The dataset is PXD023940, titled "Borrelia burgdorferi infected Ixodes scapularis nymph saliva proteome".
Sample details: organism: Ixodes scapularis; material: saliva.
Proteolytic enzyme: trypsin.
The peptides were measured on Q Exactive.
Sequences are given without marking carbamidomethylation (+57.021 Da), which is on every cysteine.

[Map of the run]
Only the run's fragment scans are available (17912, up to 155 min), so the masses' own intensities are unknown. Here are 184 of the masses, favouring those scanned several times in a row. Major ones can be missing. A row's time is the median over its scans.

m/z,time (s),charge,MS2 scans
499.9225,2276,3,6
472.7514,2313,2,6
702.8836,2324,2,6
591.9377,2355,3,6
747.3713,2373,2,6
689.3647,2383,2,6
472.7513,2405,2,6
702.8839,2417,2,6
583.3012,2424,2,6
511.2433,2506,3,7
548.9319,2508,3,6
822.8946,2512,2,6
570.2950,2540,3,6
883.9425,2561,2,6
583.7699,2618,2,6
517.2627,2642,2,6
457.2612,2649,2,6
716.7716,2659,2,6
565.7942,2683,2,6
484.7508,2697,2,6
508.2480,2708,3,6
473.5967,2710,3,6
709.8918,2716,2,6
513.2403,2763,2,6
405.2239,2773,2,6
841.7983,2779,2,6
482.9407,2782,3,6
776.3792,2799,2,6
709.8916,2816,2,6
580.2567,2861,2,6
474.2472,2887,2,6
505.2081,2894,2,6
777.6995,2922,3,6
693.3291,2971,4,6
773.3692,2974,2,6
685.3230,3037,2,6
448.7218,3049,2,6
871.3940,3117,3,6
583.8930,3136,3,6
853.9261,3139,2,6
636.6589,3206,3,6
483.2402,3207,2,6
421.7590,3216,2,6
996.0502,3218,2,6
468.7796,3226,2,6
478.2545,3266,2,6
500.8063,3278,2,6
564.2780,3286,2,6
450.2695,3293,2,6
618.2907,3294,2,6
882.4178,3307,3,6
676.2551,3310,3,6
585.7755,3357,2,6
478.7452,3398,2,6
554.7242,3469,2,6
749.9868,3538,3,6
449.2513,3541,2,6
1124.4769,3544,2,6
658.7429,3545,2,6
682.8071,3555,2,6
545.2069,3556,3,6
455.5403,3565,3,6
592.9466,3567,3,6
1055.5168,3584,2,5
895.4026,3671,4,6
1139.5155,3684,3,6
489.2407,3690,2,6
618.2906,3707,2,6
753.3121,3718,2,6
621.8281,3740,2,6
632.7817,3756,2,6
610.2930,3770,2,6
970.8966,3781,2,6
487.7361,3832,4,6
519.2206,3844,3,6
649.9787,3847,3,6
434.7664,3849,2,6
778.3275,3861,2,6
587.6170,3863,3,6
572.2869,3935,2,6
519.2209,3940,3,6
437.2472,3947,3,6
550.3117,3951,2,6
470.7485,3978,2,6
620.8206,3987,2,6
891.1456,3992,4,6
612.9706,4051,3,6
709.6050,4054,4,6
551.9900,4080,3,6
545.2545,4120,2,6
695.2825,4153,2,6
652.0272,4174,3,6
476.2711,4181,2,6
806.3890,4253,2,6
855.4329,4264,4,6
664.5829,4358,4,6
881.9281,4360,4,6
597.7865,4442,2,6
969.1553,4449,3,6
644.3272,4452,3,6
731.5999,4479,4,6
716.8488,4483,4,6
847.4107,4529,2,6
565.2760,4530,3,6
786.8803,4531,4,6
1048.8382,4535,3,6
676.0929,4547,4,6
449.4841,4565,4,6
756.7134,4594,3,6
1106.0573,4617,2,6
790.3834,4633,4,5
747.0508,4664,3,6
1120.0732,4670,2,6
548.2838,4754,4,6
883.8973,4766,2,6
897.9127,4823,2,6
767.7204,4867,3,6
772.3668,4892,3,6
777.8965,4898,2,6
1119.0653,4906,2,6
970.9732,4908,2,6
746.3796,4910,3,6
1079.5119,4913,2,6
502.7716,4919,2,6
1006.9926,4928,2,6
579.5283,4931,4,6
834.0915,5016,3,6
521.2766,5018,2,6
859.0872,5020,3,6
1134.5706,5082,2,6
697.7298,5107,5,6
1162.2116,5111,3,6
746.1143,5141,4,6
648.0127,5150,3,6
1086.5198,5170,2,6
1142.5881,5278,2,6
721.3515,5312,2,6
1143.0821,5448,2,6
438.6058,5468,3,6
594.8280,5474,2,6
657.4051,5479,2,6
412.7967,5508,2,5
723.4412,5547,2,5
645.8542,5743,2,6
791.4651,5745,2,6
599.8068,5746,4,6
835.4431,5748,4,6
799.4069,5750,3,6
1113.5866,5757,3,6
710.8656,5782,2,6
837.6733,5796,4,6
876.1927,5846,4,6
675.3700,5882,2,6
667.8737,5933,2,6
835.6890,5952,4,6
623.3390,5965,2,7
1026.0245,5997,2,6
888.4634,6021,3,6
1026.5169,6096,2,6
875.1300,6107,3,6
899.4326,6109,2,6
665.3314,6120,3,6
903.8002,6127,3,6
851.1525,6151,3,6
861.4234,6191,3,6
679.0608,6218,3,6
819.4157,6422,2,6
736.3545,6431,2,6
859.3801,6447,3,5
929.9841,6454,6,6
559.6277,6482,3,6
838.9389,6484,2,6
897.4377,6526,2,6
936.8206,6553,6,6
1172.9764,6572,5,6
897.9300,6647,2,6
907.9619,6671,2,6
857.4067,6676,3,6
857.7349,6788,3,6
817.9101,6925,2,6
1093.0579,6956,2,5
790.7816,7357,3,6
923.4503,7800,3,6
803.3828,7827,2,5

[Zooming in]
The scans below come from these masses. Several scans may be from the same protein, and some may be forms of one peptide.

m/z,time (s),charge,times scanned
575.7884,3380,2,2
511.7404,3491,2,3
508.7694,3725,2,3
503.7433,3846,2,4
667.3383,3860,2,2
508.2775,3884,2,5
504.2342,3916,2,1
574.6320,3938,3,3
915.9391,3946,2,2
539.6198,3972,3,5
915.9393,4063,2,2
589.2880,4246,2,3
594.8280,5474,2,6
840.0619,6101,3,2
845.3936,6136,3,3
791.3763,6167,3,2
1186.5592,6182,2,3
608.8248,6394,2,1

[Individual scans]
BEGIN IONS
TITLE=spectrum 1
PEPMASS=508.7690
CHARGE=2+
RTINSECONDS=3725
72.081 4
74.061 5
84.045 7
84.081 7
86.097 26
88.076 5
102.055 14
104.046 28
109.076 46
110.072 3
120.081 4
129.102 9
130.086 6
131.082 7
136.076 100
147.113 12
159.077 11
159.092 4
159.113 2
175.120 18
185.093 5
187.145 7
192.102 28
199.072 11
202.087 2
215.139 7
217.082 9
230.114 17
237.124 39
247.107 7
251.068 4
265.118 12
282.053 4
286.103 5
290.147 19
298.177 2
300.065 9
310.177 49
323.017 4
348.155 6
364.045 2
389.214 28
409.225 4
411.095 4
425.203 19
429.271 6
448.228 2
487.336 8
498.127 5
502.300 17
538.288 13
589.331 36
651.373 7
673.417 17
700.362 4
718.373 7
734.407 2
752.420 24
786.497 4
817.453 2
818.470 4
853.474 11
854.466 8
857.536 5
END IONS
Peptide matches:
1. YTTILN[Deamidated]YK, probability 99%
Peaks accounted for: 136.076 (imm Y), 310.177 (y2), 237.124 (a2), 86.097 (imm L/I), 752.420 (y6), 425.203 (y3), 538.288 (y4), 147.113 (y1), 265.118 (b2), 853.474 (y7), 129.102 (y1-H2O), 187.145 (int TI-CO), 215.139 (int TI), 247.107 (b2-H2O), 651.373 (y5), 84.081 (imm K-NH3), 348.155 (b3-H2O), 130.086 (y1-NH3), 429.271 (int TTIL), 74.061 (imm T), 734.407 (y6-H2O)

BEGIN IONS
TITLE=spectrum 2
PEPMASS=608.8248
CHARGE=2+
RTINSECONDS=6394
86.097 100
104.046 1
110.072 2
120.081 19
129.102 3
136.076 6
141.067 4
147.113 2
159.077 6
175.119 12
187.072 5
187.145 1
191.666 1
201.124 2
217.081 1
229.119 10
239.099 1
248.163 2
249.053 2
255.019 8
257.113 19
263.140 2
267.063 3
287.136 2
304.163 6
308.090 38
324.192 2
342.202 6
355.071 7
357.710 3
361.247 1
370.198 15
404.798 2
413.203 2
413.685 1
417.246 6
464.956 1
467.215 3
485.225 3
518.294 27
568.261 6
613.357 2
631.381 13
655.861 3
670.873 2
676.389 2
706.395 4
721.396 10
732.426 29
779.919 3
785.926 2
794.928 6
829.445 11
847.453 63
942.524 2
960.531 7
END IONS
Peptide matches:
1. [Formyl]-DLLDTLTIER, probability 85%
Peaks accounted for: 86.097 (imm L/I), 847.453 (y7), 732.426 (y6), 518.294 (y4), 257.113 (b2), 370.198 (b3), 631.381 (y5), 175.119 (y1), 829.445 (y7-H2O), 229.119 (a2), 960.531 (y8), 417.246 (y3), 342.202 (a3), 568.261 (b5-H2O), 304.163 (y2), 467.215 (b4-H2O), 357.710 (y6-H2O++), 485.225 (b4), 287.136 (y2-NH3), 942.524 (y8-H2O), 217.081 (int DT)

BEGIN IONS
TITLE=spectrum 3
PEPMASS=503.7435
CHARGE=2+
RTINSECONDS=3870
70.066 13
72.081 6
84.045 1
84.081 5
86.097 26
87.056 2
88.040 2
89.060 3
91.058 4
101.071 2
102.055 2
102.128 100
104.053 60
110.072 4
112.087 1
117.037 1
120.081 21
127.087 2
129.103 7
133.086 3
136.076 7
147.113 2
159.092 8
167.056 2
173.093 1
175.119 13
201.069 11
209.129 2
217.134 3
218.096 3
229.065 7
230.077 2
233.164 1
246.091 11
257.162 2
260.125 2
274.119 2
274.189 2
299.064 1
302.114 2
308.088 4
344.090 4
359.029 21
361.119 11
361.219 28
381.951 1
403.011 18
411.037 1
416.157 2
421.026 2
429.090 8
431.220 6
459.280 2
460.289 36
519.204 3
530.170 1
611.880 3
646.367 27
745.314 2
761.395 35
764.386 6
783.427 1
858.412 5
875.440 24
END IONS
Peptide matches:
1. MNDWVSVR, probability 99%
Peaks accounted for: 104.053 (imm M), 460.289 (y4), 761.395 (y6), 361.219 (y3), 646.367 (y5), 875.440 (y7), 175.119 (y1), 246.091 (b2), 361.119 (b3), 159.092 (imm W), 229.065 (b2-NH3), 72.081 (imm V), 858.412 (y7-NH3), 344.090 (b3-NH3), 218.096 (a2), 230.077 (int ND), 302.114 (int DW), 274.189 (y2), 257.162 (y2-NH3), 88.040 (imm D), 87.056 (imm N), 274.119 (int DW-CO), 416.157 (int NDW), 530.170 (b4-NH3), 112.087 (imm R-NH3)

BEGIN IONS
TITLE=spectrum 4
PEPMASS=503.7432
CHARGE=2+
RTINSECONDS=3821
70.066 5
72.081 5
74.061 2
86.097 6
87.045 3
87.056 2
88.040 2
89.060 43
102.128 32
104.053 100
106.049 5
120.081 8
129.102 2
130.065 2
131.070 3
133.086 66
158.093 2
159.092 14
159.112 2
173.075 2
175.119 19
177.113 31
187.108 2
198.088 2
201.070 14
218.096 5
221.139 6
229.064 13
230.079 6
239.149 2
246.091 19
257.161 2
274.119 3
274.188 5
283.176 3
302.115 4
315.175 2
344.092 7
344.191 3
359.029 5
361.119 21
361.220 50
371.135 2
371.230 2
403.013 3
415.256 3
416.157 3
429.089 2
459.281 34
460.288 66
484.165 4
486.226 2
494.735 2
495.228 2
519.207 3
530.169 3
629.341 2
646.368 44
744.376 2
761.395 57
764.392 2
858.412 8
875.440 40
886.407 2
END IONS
The same precursor as scan 3. Shared peaks include that scan's b3, y1, y2, y3, y4, y5, y6 and y7.
Peptide matches:
1. MNDWVSVR, probability 99%
Peaks accounted for: 104.053 (imm M), 460.288 (y4), 761.395 (y6), 361.220 (y3), 646.368 (y5), 875.440 (y7), 361.119 (b3), 246.091 (b2), 175.119 (y1), 159.092 (imm W), 229.064 (b2-NH3), 858.412 (y7-NH3), 344.092 (b3-NH3), 230.079 (int ND), 72.081 (imm V), 218.096 (a2), 274.188 (y2), 302.115 (int DW), 274.119 (int DW-CO), 416.157 (int NDW), 344.191 (y3-NH3), 530.169 (b4-NH3), 315.175 (y5-NH3++), 158.093 (y1-NH3), 257.161 (y2-NH3), 87.056 (imm N), 495.228 (precursor-NH3++), 629.341 (y5-NH3), 159.112 (int VS-CO), 187.108 (int VS), 88.040 (imm D), 494.735 (precursor-H2O++), 744.376 (y6-NH3)

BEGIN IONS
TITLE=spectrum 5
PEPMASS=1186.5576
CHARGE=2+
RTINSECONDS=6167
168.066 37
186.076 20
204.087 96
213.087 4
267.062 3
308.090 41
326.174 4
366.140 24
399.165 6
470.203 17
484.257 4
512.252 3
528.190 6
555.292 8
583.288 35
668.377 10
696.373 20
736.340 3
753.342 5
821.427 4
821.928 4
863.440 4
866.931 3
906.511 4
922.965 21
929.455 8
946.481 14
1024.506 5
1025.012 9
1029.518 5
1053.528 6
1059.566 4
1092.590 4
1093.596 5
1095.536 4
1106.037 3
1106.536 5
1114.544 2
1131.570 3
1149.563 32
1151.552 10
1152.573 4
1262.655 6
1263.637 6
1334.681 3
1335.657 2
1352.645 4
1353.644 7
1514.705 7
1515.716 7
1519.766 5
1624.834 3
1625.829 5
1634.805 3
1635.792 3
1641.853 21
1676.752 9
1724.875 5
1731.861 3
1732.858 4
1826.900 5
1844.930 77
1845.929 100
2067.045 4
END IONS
Peptide matches:
1. IPDWALPLWGN[Glycan:HexNAc2Hex2]MTK, probability 90%
Peaks accounted for: 1845.929 (Y1 iso1), 204.087 (oxonium HexNAc), 1844.930 (Y1), 168.066 (oxonium HexNAc-2H2O), 583.288 (b5), 366.140 (oxonium HexHexNAc), 1641.853 (Y0), 922.965 (Y1++), 696.373 (b6), 186.076 (oxonium HexNAc-H2O), 470.203 (int PDWA), 946.481 (y8), 668.377 (a6), 1025.012 (Y2++ iso1), 555.292 (a5), 929.455 (y8-NH3), 528.190 (oxonium Hex2HexNAc), 399.165 (int PDW), 1024.506 (Y2++), 1093.596 (b9 iso1), 1092.590 (b9), 821.928 (Y0++ iso1), 326.174 (b3), 484.257 (a4), 906.511 (b8), 213.087 (int PD), 821.427 (Y0++), 1059.566 (y9), 736.340 (y6), 512.252 (b4)

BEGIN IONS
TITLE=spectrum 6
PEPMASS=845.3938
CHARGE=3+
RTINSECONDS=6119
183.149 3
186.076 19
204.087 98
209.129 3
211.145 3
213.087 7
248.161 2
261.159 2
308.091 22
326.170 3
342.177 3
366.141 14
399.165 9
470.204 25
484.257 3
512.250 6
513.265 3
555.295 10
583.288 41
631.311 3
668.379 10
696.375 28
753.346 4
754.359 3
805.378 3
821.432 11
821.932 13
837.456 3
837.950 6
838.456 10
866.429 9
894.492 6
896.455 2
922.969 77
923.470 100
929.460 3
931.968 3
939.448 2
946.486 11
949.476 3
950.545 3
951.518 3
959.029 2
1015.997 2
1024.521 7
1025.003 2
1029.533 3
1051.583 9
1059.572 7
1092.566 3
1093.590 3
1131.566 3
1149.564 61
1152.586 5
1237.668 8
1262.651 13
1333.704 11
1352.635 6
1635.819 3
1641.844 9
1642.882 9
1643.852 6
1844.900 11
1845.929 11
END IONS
Peptide matches:
1. IPDWALPLWGN[Glycan:HexNAc2Hex3]MTK, probability 90%
Peaks accounted for: 923.470 (Y1++ iso1), 204.087 (oxonium HexNAc), 922.969 (Y1++), 583.288 (b5), 696.375 (b6), 470.204 (int PDWA), 186.076 (oxonium HexNAc-H2O), 366.141 (oxonium HexHexNAc), 821.932 (Y0++ iso1), 821.432 (Y0++), 946.486 (y8), 668.379 (a6), 555.295 (a5), 1641.844 (Y0), 399.165 (int PDW), 1059.572 (y9), 1024.521 (Y2++), 213.087 (int PD), 512.250 (b4), 484.257 (a4), 326.170 (b3), 211.145 (b2), 183.149 (a2), 929.460 (y8-NH3), 248.161 (y2)

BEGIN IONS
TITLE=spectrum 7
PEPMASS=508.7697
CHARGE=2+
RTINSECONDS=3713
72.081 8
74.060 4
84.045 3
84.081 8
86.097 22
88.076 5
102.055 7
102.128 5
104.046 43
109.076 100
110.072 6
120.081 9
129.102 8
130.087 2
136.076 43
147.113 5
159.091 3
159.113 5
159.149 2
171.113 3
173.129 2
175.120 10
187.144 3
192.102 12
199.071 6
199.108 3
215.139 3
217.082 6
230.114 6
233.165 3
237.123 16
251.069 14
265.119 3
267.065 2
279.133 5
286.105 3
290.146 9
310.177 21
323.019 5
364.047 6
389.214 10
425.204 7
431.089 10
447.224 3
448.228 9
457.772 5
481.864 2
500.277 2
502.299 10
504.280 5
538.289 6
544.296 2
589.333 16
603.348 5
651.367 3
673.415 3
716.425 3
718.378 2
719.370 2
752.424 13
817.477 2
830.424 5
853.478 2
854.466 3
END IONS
The same precursor as scan 1 and at about the same time. The peaks in common include scan 1's b2, y1, y2, y3, y4, y5, y6 and y7.
Peptide matches:
1. YTTILN[Deamidated]YK, probability 98%
Peaks accounted for: 136.076 (imm Y), 86.097 (imm L/I), 310.177 (y2), 237.123 (a2), 752.424 (y6), 129.102 (y1-H2O), 84.081 (imm K-NH3), 425.204 (y3), 538.289 (y4), 147.113 (y1), 74.060 (imm T), 265.119 (b2), 651.367 (y5), 853.478 (y7), 130.087 (y1-NH3)

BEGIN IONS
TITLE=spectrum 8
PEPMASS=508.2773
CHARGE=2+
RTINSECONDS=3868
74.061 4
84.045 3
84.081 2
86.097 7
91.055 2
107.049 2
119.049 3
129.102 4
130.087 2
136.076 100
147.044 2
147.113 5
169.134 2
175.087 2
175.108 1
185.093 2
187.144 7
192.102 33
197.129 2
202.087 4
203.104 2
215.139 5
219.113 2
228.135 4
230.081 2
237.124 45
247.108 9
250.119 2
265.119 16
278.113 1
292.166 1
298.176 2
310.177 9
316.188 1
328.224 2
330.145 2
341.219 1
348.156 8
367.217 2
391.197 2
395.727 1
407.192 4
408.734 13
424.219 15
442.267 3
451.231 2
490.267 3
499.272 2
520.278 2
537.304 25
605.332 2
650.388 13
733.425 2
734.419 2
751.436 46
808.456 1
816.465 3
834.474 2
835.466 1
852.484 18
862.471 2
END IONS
Relative to scan 1, this peptide measures about 0.98 Da lighter. Recurring here: scan 1's b2, y1 and y2. Shifted by that mass: that scan's y3 to 424.219, y4 to 537.304, y5 to 650.388, y6 to 751.436, y7 to 852.484.
Peptide matches:
1. YTTILNYK, probability 99%
Peaks accounted for: 136.076 (imm Y), 751.436 (y6), 237.124 (a2), 537.304 (y4), 852.484 (y7), 265.119 (b2), 424.219 (y3), 650.388 (y5), 310.177 (y2), 247.108 (b2-H2O), 348.156 (b3-H2O), 187.144 (int TI-CO), 86.097 (imm L/I), 215.139 (int TI), 147.113 (y1), 407.192 (y3-NH3), 228.135 (int LN), 74.061 (imm T), 129.102 (y1-H2O), 442.267 (int TILN), 520.278 (y4-NH3), 130.087 (y1-NH3), 499.272 (precursor-H2O++), 298.176 (int TTI-H2O), 84.081 (imm K-NH3), 250.119 (int NY-CO), 185.093 (int TT-H2O), 197.129 (int TI-H2O), 328.224 (int TIL), 733.425 (y6-H2O), 367.217 (y6-H2O++), 834.474 (y7-H2O), 391.197 (int LNY), 203.104 (int TT), 278.113 (int NY), 175.108 (int TT-CO), 341.219 (int ILN), 292.166 (y2-H2O), 316.188 (int TTI)

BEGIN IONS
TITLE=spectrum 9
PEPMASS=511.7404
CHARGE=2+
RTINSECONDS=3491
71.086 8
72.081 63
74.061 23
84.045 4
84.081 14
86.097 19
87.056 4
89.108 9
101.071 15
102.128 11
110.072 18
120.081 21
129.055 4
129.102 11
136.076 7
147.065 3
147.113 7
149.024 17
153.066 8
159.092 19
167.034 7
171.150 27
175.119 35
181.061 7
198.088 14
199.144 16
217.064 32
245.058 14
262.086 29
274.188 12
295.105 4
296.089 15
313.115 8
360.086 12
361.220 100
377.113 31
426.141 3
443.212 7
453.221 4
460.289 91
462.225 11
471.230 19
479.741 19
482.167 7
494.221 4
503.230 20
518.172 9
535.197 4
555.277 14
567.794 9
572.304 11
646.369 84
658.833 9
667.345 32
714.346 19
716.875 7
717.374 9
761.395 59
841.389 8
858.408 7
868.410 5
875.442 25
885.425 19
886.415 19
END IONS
Against scan 3, this peptide measures about 15.99 Da heavier. Shared peaks include that scan's y1, y2, y3, y4, y5, y6 and y7. Shifted by that mass: scan 3's b2 to 262.086, b3 to 377.113.
Peptide matches:
1. M[Oxidation]NDWVSVR, probability 99%
Peaks accounted for: 361.220 (y3), 460.289 (y4), 646.369 (y5), 72.081 (imm V), 761.395 (y6), 175.119 (y1), 377.113 (b3), 262.086 (b2), 875.442 (y7), 503.230 (precursor-NH3++), 159.092 (imm W), 479.741 (precursor-CH4SO++), 198.088 (b2-CH4SO), 245.058 (b2-NH3), 274.188 (y2), 360.086 (b3-NH3), 313.115 (b3-CH4SO), 858.408 (y7-NH3), 87.056 (imm N)

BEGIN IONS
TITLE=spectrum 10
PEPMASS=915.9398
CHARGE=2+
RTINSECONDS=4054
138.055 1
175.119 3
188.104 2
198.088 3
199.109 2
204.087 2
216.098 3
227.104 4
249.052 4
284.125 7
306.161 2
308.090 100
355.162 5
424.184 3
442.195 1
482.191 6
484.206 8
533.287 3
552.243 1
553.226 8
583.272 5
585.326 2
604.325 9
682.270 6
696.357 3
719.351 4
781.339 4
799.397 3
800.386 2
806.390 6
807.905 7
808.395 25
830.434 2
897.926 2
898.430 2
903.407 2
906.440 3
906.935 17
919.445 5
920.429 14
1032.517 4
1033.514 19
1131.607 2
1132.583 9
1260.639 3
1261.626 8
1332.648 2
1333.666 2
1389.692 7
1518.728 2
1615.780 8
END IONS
Peptide matches:
1. QSPEGAEVLNSN[Deamidated]ANLMR, probability 99%
Peaks accounted for: 808.395 (y15++), 1033.514 (y9), 906.935 (precursor-H2O++), 920.429 (y8), 1132.583 (y10), 604.325 (y5), 1261.626 (y11), 553.226 (b6-NH3), 484.206 (int PEGAE), 1615.780 (y15), 1389.692 (y13), 284.125 (int PEG), 482.191 (b5-NH3), 806.390 (y7), 682.270 (b7-NH3), 583.272 (int PEGAEV), 355.162 (int PEGA), 781.339 (b8-NH3), 227.104 (int PE), 719.351 (y6), 175.119 (y1), 198.088 (b2-H2O), 533.287 (y4), 216.098 (b2), 424.184 (b4-H2O), 306.161 (y2), 1518.728 (y14), 188.104 (a2), 903.407 (y8-NH3), 199.109 (int PE-CO), 442.195 (b4), 552.243 (b6-H2O)

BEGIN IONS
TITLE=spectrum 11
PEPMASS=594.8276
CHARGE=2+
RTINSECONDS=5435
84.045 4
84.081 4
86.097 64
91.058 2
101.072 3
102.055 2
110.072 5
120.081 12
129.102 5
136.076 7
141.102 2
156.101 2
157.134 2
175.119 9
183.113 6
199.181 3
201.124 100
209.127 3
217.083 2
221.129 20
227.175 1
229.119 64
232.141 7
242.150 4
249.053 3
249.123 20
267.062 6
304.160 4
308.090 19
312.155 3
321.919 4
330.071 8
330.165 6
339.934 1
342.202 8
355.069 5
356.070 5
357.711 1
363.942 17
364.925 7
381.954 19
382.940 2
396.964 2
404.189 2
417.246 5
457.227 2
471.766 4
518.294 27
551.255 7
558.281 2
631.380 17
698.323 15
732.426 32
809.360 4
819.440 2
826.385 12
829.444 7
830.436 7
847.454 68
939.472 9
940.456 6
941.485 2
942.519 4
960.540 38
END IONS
Relative to scan 2, this peptide measures about 27.99 Da lighter. Shared peaks include that scan's y1, y2, y3, y4, y5, y6, y7 and y8. Shifted by that mass: scan 2's b2 to 229.119, b3 to 342.202, b4 to 457.227.
Peptide matches:
1. DLLDTLTIER, probability 99%
Peaks accounted for: 201.124 (a2), 847.454 (y7), 86.097 (imm L/I), 229.119 (b2), 960.540 (y8), 732.426 (y6), 518.294 (y4), 631.380 (y5), 175.119 (y1), 342.202 (b3), 829.444 (y7-H2O), 330.165 (int LDT), 417.246 (y3), 84.045 (imm E-H2O), 471.766 (y8-H2O++), 942.519 (y8-H2O), 304.160 (y2), 312.155 (int LDT-H2O), 199.181 (int LL-CO), 217.083 (int DT), 102.055 (imm E), 558.281 (b5), 457.227 (b4), 227.175 (int LL), 357.711 (y6-H2O++)
Apparently also in the isolation window: TFIQFFGDGR (2+), giving 232.141 (y2), 249.123 (b2), 404.189 (y4), 551.255 (y5), 698.323 (y6), 826.385 (y7), 939.472 (y8)

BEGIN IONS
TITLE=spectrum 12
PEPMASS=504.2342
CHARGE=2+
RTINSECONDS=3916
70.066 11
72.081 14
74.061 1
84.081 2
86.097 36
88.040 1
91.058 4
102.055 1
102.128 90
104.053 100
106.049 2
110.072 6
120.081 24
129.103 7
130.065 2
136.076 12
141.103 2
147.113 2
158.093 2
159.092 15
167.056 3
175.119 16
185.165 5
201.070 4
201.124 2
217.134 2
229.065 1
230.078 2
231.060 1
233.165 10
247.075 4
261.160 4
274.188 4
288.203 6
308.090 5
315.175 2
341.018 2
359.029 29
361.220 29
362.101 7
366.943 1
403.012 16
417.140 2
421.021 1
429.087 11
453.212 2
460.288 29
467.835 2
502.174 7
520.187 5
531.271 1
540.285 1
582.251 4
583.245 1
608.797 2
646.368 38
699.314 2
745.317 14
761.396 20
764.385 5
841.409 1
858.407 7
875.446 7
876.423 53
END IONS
Relative to scan 3, the neutral mass is about 0.98 Da heavier. Shared peaks include that scan's y1, y2, y3, y4, y5 and y6. Shifted by that mass: that scan's b2 to 247.075, b3 to 362.101, y7 to 876.423.
Peptide matches:
1. MN[Deamidated]DWVSVR, probability 99%
Peaks accounted for: 104.053 (imm M), 876.423 (y7), 646.368 (y5), 460.288 (y4), 361.220 (y3), 761.396 (y6), 175.119 (y1), 159.092 (imm W), 72.081 (imm V), 362.101 (b3), 858.407 (y7-H2O), 247.075 (b2), 274.188 (y2), 315.175 (y5-NH3++), 417.140 (int N[Deamidated]DW), 158.093 (y1-NH3), 88.040 (imm D), 229.065 (b2-H2O), 231.060 (int N[Deamidated]D)

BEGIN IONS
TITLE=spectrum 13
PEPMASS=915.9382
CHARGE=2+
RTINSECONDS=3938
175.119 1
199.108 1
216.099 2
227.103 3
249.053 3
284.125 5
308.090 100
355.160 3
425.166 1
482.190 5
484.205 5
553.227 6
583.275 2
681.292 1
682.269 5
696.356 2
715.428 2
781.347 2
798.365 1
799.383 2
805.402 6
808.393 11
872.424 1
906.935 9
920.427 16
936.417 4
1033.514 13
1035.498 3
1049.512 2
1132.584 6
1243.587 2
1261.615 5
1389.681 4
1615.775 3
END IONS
Same precursor as scan 10, but 2 min earlier. A modification may sit on another residue here, which would move the fragments between the two sites. Recurring here: that scan's y1, y8, y9, y10, y11, y13, y15 and y15++.
Peptide matches:
1. QSPEGAEVLN[Deamidated]SNANLMR, probability 95%
Peaks accounted for: 920.427 (y8), 1033.514 (y9), 808.393 (y15++), 906.935 (precursor-H2O++), 805.402 (y7), 1132.584 (y10), 553.227 (b6-NH3), 484.205 (int PEGAE), 284.125 (int PEG), 482.190 (b5-NH3), 1261.615 (y11), 682.269 (b7-NH3), 1389.681 (y13), 1615.775 (y15), 355.160 (int PEGA), 227.103 (int PE), 583.275 (int PEGAEV), 216.099 (b2), 799.383 (y15-H2O++), 175.119 (y1), 798.365 (b8), 425.166 (b4-NH3), 199.108 (int PE-CO), 681.292 (b7-H2O)

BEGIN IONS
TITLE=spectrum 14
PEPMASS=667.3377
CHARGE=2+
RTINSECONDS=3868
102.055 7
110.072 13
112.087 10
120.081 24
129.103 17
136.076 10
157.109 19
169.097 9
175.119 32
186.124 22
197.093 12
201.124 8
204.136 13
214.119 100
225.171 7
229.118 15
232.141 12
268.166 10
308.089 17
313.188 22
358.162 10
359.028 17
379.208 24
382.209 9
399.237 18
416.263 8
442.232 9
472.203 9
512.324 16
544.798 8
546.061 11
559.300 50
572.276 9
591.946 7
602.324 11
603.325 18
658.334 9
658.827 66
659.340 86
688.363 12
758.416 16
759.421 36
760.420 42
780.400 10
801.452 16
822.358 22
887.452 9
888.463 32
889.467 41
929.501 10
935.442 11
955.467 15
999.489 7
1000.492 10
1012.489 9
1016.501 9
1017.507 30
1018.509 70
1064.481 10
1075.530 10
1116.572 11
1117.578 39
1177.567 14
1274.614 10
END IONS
Peptide matches:
1. RLEIPGCEGFR, probability 99%
Peaks accounted for: 658.827 (precursor-NH3++), 175.119 (y1), 379.208 (y3), 120.081 (imm F), 822.358 (y7), 157.109 (y1-H2O), 399.237 (b3), 512.324 (b4), 955.467 (b8), 1177.567 (y10), 935.442 (y8), 112.087 (imm R-NH3), 268.166 (int IPG), 1064.481 (y9), 658.334 (precursor-H2O++), 382.209 (b3-NH3), 1012.489 (b9), 102.055 (imm E)

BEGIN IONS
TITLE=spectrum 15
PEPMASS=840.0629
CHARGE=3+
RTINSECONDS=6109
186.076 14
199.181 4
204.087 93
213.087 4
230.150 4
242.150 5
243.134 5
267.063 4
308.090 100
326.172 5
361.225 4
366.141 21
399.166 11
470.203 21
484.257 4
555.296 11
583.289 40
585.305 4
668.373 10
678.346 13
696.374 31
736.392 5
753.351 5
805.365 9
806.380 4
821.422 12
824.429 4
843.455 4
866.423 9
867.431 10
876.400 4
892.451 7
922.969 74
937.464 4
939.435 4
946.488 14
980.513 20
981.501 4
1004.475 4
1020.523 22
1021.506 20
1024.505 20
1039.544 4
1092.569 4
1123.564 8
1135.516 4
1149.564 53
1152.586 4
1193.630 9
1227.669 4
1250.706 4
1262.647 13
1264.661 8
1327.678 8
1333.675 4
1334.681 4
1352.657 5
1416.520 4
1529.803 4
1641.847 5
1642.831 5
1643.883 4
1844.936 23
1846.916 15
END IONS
Peptide matches:
1. IPDWALPLWGNMTK plus an N-glycan near 876 Da; its composition is open, probability 90%
Peaks accounted for: 204.087 (oxonium HexNAc), 922.969 (Y1++), 583.289 (b5), 696.374 (b6), 1844.936 (Y1), 470.203 (int PDWA), 366.141 (oxonium HexHexNAc), 1024.505 (Y2++), 946.488 (y8), 186.076 (oxonium HexNAc-H2O), 821.422 (Y0++), 555.296 (a5), 399.166 (int PDW), 1641.847 (Y0), 326.172 (b3), 230.150 (y2-H2O), 213.087 (int PD)

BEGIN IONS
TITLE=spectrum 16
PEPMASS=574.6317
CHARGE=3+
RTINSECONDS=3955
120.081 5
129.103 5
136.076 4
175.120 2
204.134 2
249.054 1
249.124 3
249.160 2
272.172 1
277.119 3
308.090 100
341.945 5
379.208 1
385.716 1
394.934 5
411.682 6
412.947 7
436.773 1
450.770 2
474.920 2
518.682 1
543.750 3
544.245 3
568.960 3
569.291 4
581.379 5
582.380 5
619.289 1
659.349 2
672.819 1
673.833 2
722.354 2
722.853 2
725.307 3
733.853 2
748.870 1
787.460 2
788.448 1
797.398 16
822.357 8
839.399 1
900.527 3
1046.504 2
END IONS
Compared with scan 14, the neutral mass is about 388.21 Da heavier. Shared peaks include that scan's y1, y3 and y7. Shifted by that mass: scan 14's b4 to 900.527 (b7 here).
Peptide matches:
1. KPYRLEIPGCEGFR, probability 99%
Peaks accounted for: 797.398 (y13++), 822.357 (y7), 411.682 (y7++), 120.081 (imm F), 136.076 (imm Y), 569.291 (precursor-NH3+++ iso1), 725.307 (y6), 568.960 (precursor-NH3+++), 900.527 (b7), 175.120 (y1), 450.770 (b7++), 659.349 (int PYRLE), 385.716 (b6-NH3++), 748.870 (y12++), 379.208 (y3)

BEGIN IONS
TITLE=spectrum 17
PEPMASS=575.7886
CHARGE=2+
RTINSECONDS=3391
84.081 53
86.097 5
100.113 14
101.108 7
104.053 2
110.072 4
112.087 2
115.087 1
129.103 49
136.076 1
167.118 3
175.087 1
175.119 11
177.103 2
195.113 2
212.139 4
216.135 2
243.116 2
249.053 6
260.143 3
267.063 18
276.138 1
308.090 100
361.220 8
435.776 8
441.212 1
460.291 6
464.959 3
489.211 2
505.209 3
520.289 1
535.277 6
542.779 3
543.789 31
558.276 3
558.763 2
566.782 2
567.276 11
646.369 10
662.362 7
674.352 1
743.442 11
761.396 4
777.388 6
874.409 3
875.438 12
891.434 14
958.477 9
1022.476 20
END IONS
Compared with scan 9, the neutral mass is about 128.10 Da heavier. Shared peaks include scan 9's y1, y3 and y4.
Peptide matches:
1. KMNDW[Oxidation]VSVR, probability 65%
2. KM[Oxidation]NDWVSVR, probability 30%
The site of the modification is ambiguous.
Fragments explained for the leading candidate: 84.081 (imm K-NH3), 1022.476 (y8), 891.434 (y7), 175.119 (y1), 567.276 (precursor-NH3++), 361.220 (y3), 662.362 (y5), 101.108 (a1), 460.291 (y4), 777.388 (y6), 874.409 (y7-NH3), 260.143 (b2), 104.053 (imm M), 489.211 (b4), 566.782 (precursor-H2O++), 112.087 (imm R-NH3), 243.116 (b2-NH3)

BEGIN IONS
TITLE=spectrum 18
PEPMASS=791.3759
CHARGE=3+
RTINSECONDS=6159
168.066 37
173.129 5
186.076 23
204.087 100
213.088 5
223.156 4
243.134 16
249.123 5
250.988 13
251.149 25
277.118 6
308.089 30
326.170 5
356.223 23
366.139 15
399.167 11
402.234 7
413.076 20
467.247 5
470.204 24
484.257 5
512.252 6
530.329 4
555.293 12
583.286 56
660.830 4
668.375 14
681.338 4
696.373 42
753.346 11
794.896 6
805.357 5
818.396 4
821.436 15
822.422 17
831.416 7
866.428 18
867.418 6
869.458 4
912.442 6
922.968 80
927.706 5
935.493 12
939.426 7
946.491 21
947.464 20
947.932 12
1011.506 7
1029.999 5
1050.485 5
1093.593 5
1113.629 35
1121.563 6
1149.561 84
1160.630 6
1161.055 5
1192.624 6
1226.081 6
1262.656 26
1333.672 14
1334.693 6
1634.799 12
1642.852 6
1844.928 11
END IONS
Peptide matches:
1. IPDWALPLWGN[Glycan:HexNAc2Hex2]MTK, probability 90%
Peaks accounted for: 204.087 (oxonium HexNAc), 922.968 (Y1++), 583.286 (b5), 696.373 (b6), 168.066 (oxonium HexNAc-2H2O), 470.204 (int PDWA), 186.076 (oxonium HexNAc-H2O), 946.491 (y8), 821.436 (Y0++), 366.139 (oxonium HexHexNAc), 668.375 (a6), 555.293 (a5), 399.167 (int PDW), 1844.928 (Y1), 831.416 (y7-H2O), 512.252 (b4), 326.170 (b3), 484.257 (a4), 213.088 (int PD)

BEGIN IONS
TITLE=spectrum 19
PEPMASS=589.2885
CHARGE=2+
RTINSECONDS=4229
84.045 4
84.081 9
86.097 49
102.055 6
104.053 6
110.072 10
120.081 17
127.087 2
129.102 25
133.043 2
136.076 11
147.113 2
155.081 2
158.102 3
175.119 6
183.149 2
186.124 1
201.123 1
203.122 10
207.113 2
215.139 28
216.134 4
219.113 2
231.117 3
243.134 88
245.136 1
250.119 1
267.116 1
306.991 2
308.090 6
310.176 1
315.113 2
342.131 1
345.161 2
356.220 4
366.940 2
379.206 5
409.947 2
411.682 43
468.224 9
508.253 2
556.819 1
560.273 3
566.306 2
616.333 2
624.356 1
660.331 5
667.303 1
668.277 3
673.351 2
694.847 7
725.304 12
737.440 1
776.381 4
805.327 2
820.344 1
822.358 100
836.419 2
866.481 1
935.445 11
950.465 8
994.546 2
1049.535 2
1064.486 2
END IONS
Relative to scan 14, the neutral mass is about 156.10 Da lighter. The peaks in common include scan 14's y1, y3, y7, y8 and y9. Moved by the same mass: that scan's b3 to 243.134 (b2 here), b4 to 356.220 (b3 here).
Peptide matches:
1. LEIPGCEGFR, probability 99%
Peaks accounted for: 822.358 (y7), 243.134 (b2), 86.097 (imm L/I), 411.682 (y7++), 215.139 (a2), 120.081 (imm F), 725.304 (y6), 935.445 (y8), 468.224 (y8++), 102.055 (imm E), 175.119 (y1), 379.206 (y3), 356.220 (b3), 84.045 (imm E-H2O), 668.277 (y5), 805.327 (y7-NH3), 155.081 (int PG), 508.253 (y4), 1064.486 (y9), 133.043 (imm C(cam)), 127.087 (int PG-CO), 315.113 (int PGC)

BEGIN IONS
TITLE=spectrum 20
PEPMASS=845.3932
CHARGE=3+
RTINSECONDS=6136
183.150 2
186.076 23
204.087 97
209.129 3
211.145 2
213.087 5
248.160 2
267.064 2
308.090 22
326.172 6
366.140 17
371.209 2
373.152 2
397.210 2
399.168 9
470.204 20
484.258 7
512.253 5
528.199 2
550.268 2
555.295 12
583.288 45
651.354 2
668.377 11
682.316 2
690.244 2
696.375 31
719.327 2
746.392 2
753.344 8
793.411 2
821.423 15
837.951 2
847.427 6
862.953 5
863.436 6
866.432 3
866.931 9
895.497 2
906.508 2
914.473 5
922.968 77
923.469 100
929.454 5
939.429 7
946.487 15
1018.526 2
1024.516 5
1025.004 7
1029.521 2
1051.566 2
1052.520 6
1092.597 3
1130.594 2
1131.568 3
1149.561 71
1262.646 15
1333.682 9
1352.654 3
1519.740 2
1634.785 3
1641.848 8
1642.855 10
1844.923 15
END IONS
Peptide matches:
1. IPDWALPLWGN[Glycan:HexNAc2Hex3]MTK, probability 90%
Peaks accounted for: 923.469 (Y1++ iso1), 204.087 (oxonium HexNAc), 922.968 (Y1++), 583.288 (b5), 696.375 (b6), 186.076 (oxonium HexNAc-H2O), 470.204 (int PDWA), 366.140 (oxonium HexHexNAc), 1844.923 (Y1), 946.487 (y8), 821.423 (Y0++), 555.295 (a5), 668.377 (a6), 1642.855 (Y0 iso1), 399.168 (int PDW), 1641.848 (Y0), 484.258 (a4), 326.172 (b3), 1024.516 (Y2++), 512.253 (b4), 213.087 (int PD), 929.454 (y8-NH3), 1092.597 (b9), 1130.594 (y10), 719.327 (y6-NH3), 211.145 (b2), 248.160 (y2), 183.150 (a2), 550.268 (y5), 528.199 (oxonium Hex2HexNAc), 906.508 (b8), 373.152 (int DWA), 371.209 (int WAL)

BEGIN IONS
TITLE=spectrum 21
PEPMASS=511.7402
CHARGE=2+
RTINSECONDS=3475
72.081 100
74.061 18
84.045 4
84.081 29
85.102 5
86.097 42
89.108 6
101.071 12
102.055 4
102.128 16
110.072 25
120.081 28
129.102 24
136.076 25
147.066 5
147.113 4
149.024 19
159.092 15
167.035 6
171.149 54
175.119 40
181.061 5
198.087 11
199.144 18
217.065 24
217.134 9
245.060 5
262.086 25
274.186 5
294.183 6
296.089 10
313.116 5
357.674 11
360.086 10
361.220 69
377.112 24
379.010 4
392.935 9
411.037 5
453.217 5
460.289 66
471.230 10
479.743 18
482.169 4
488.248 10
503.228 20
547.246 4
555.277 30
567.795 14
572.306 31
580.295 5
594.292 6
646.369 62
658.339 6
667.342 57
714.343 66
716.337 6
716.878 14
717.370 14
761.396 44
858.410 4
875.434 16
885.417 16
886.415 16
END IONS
Same precursor as scan 9 and at about the same time. Recurring here: scan 9's b3, y1, y2, y3, y4, y5, y6 and y7.
Peptide matches:
1. M[Oxidation]NDWVSVR, probability 99%
Peaks accounted for: 72.081 (imm V), 361.220 (y3), 460.289 (y4), 646.369 (y5), 761.396 (y6), 175.119 (y1), 262.086 (b2), 377.112 (b3), 503.228 (precursor-NH3++), 479.743 (precursor-CH4SO++), 875.434 (y7), 159.092 (imm W), 198.087 (b2-CH4SO), 360.086 (b3-NH3), 245.060 (b2-NH3), 274.186 (y2), 313.116 (b3-CH4SO), 858.410 (y7-NH3)

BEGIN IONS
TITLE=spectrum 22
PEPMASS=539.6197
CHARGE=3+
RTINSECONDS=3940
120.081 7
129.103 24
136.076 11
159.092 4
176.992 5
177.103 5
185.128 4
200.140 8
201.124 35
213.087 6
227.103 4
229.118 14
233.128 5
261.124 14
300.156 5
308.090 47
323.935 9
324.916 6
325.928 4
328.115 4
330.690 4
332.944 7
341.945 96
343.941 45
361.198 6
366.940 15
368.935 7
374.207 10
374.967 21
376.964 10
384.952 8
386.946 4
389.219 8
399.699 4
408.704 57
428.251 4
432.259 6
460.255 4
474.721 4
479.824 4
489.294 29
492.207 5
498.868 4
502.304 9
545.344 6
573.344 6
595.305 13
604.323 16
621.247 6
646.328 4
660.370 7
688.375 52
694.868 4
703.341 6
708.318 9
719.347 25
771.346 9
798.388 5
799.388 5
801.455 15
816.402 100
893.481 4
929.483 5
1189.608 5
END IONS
Peptide matches:
1. DLAKPYIPDDWRK, probability 99%
Peaks accounted for: 816.402 (y6), 408.704 (y6++), 688.375 (b6), 201.124 (a2), 489.294 (y3), 719.347 (y5), 129.103 (y1-H2O), 604.323 (y4), 801.455 (b7), 261.124 (int PY), 229.118 (b2), 595.305 (y9++), 136.076 (imm Y), 374.207 (int PYI), 502.304 (int KPYI), 389.219 (int KPY), 200.140 (int AK), 660.370 (a6), 213.087 (int PD), 233.128 (int PY-CO), 799.388 (y6-H2O iso1), 929.483 (y7), 798.388 (y6-H2O), 300.156 (b3), 1189.608 (y9), 399.699 (y6-H2O++), 185.128 (int LA), 694.868 (y11++), 460.255 (int AKPY), 428.251 (b4), 159.092 (imm W), 328.115 (int PDD)

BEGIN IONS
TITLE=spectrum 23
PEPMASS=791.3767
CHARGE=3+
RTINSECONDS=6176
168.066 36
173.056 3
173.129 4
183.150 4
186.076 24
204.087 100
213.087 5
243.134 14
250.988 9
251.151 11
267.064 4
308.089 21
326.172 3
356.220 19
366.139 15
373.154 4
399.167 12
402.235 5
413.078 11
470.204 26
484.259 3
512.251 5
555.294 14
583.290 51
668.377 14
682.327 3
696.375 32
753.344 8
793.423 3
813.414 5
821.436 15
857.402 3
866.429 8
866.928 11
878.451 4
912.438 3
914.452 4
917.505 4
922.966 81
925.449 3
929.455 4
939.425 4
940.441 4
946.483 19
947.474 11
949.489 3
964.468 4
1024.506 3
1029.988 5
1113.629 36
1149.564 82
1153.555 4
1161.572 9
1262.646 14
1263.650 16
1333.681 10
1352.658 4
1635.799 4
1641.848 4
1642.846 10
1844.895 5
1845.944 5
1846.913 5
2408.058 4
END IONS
Peptide matches:
1. IPDWALPLWGN[Glycan:HexNAc2Hex2]MTK, probability 90%
Peaks accounted for: 204.087 (oxonium HexNAc), 922.966 (Y1++), 583.290 (b5), 168.066 (oxonium HexNAc-2H2O), 696.375 (b6), 470.204 (int PDWA), 186.076 (oxonium HexNAc-H2O), 946.483 (y8), 1263.650 (b11), 366.139 (oxonium HexHexNAc), 821.436 (Y0++), 668.377 (a6), 555.294 (a5), 399.167 (int PDW), 213.087 (int PD), 512.251 (b4), 929.455 (y8-NH3), 1641.848 (Y0), 183.150 (a2), 373.154 (int DWA), 326.172 (b3), 1024.506 (Y2++), 793.423 (b7), 484.259 (a4)

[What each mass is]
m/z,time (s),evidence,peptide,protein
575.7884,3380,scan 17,KMNDW[Oxidation]VSVR (site uncertain),"Lysosomal acid phosphatase, putative (B7PCV9)"
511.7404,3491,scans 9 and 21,M[Oxidation]NDWVSVR,"Lysosomal acid phosphatase, putative (B7PCV9)"
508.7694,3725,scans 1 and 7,YTTILN[Deamidated]YK,"Lysosomal acid phosphatase, putative (B7PCV9)"
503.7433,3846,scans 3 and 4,MNDWVSVR,"Lysosomal acid phosphatase, putative (B7PCV9)"
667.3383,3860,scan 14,RLEIPGCEGFR,"Lysosomal acid phosphatase, putative (B7PCV9)"
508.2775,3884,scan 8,YTTILNYK,"Lysosomal acid phosphatase, putative (B7PCV9)"
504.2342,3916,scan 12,MN[Deamidated]DWVSVR,"Lysosomal acid phosphatase, putative (B7PCV9)"
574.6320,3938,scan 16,KPYRLEIPGCEGFR,"Lysosomal acid phosphatase, putative (B7PCV9)"
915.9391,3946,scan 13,QSPEGAEVLN[Deamidated]SNANLMR,"Lysosomal acid phosphatase, putative (B7PCV9)"
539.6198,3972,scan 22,DLAKPYIPDDWRK,"Lysosomal acid phosphatase, putative (B7PCV9)"
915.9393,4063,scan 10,QSPEGAEVLNSN[Deamidated]ANLMR,"Lysosomal acid phosphatase, putative (B7PCV9)"
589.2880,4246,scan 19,LEIPGCEGFR,"Lysosomal acid phosphatase, putative (B7PCV9)"
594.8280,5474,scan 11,DLLDTLTIER,"Lysosomal acid phosphatase, putative (B7PCV9)"
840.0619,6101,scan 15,"IPDWALPLWGNMTK, glycosylated (about 876 Da of glycan, composition uncertain)","Lysosomal acid phosphatase, putative (B7PCV9)"
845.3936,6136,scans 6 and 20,IPDWALPLWGN[Glycan:HexNAc2Hex3]MTK,"Lysosomal acid phosphatase, putative (B7PCV9)"
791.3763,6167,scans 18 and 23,IPDWALPLWGN[Glycan:HexNAc2Hex2]MTK,"Lysosomal acid phosphatase, putative (B7PCV9)"
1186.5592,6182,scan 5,IPDWALPLWGN[Glycan:HexNAc2Hex2]MTK,"Lysosomal acid phosphatase, putative (B7PCV9)"
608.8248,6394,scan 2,[Formyl]-DLLDTLTIER,"Lysosomal acid phosphatase, putative (B7PCV9)"

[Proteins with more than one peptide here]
- Scans 1, 2, 3, 4, 5, 6, 7, 8, 9, 10, 11, 12, 13, 14, 15, 16, 17, 18, 19, 20, 21, 22 and 23: 10 peptides of Lysosomal acid phosphatase, putative (8028036, B7PCV9). These scans cover residues 164-180, 189-207, 213-226, 230-237, 325-338 and 346-358 of its 373 residues.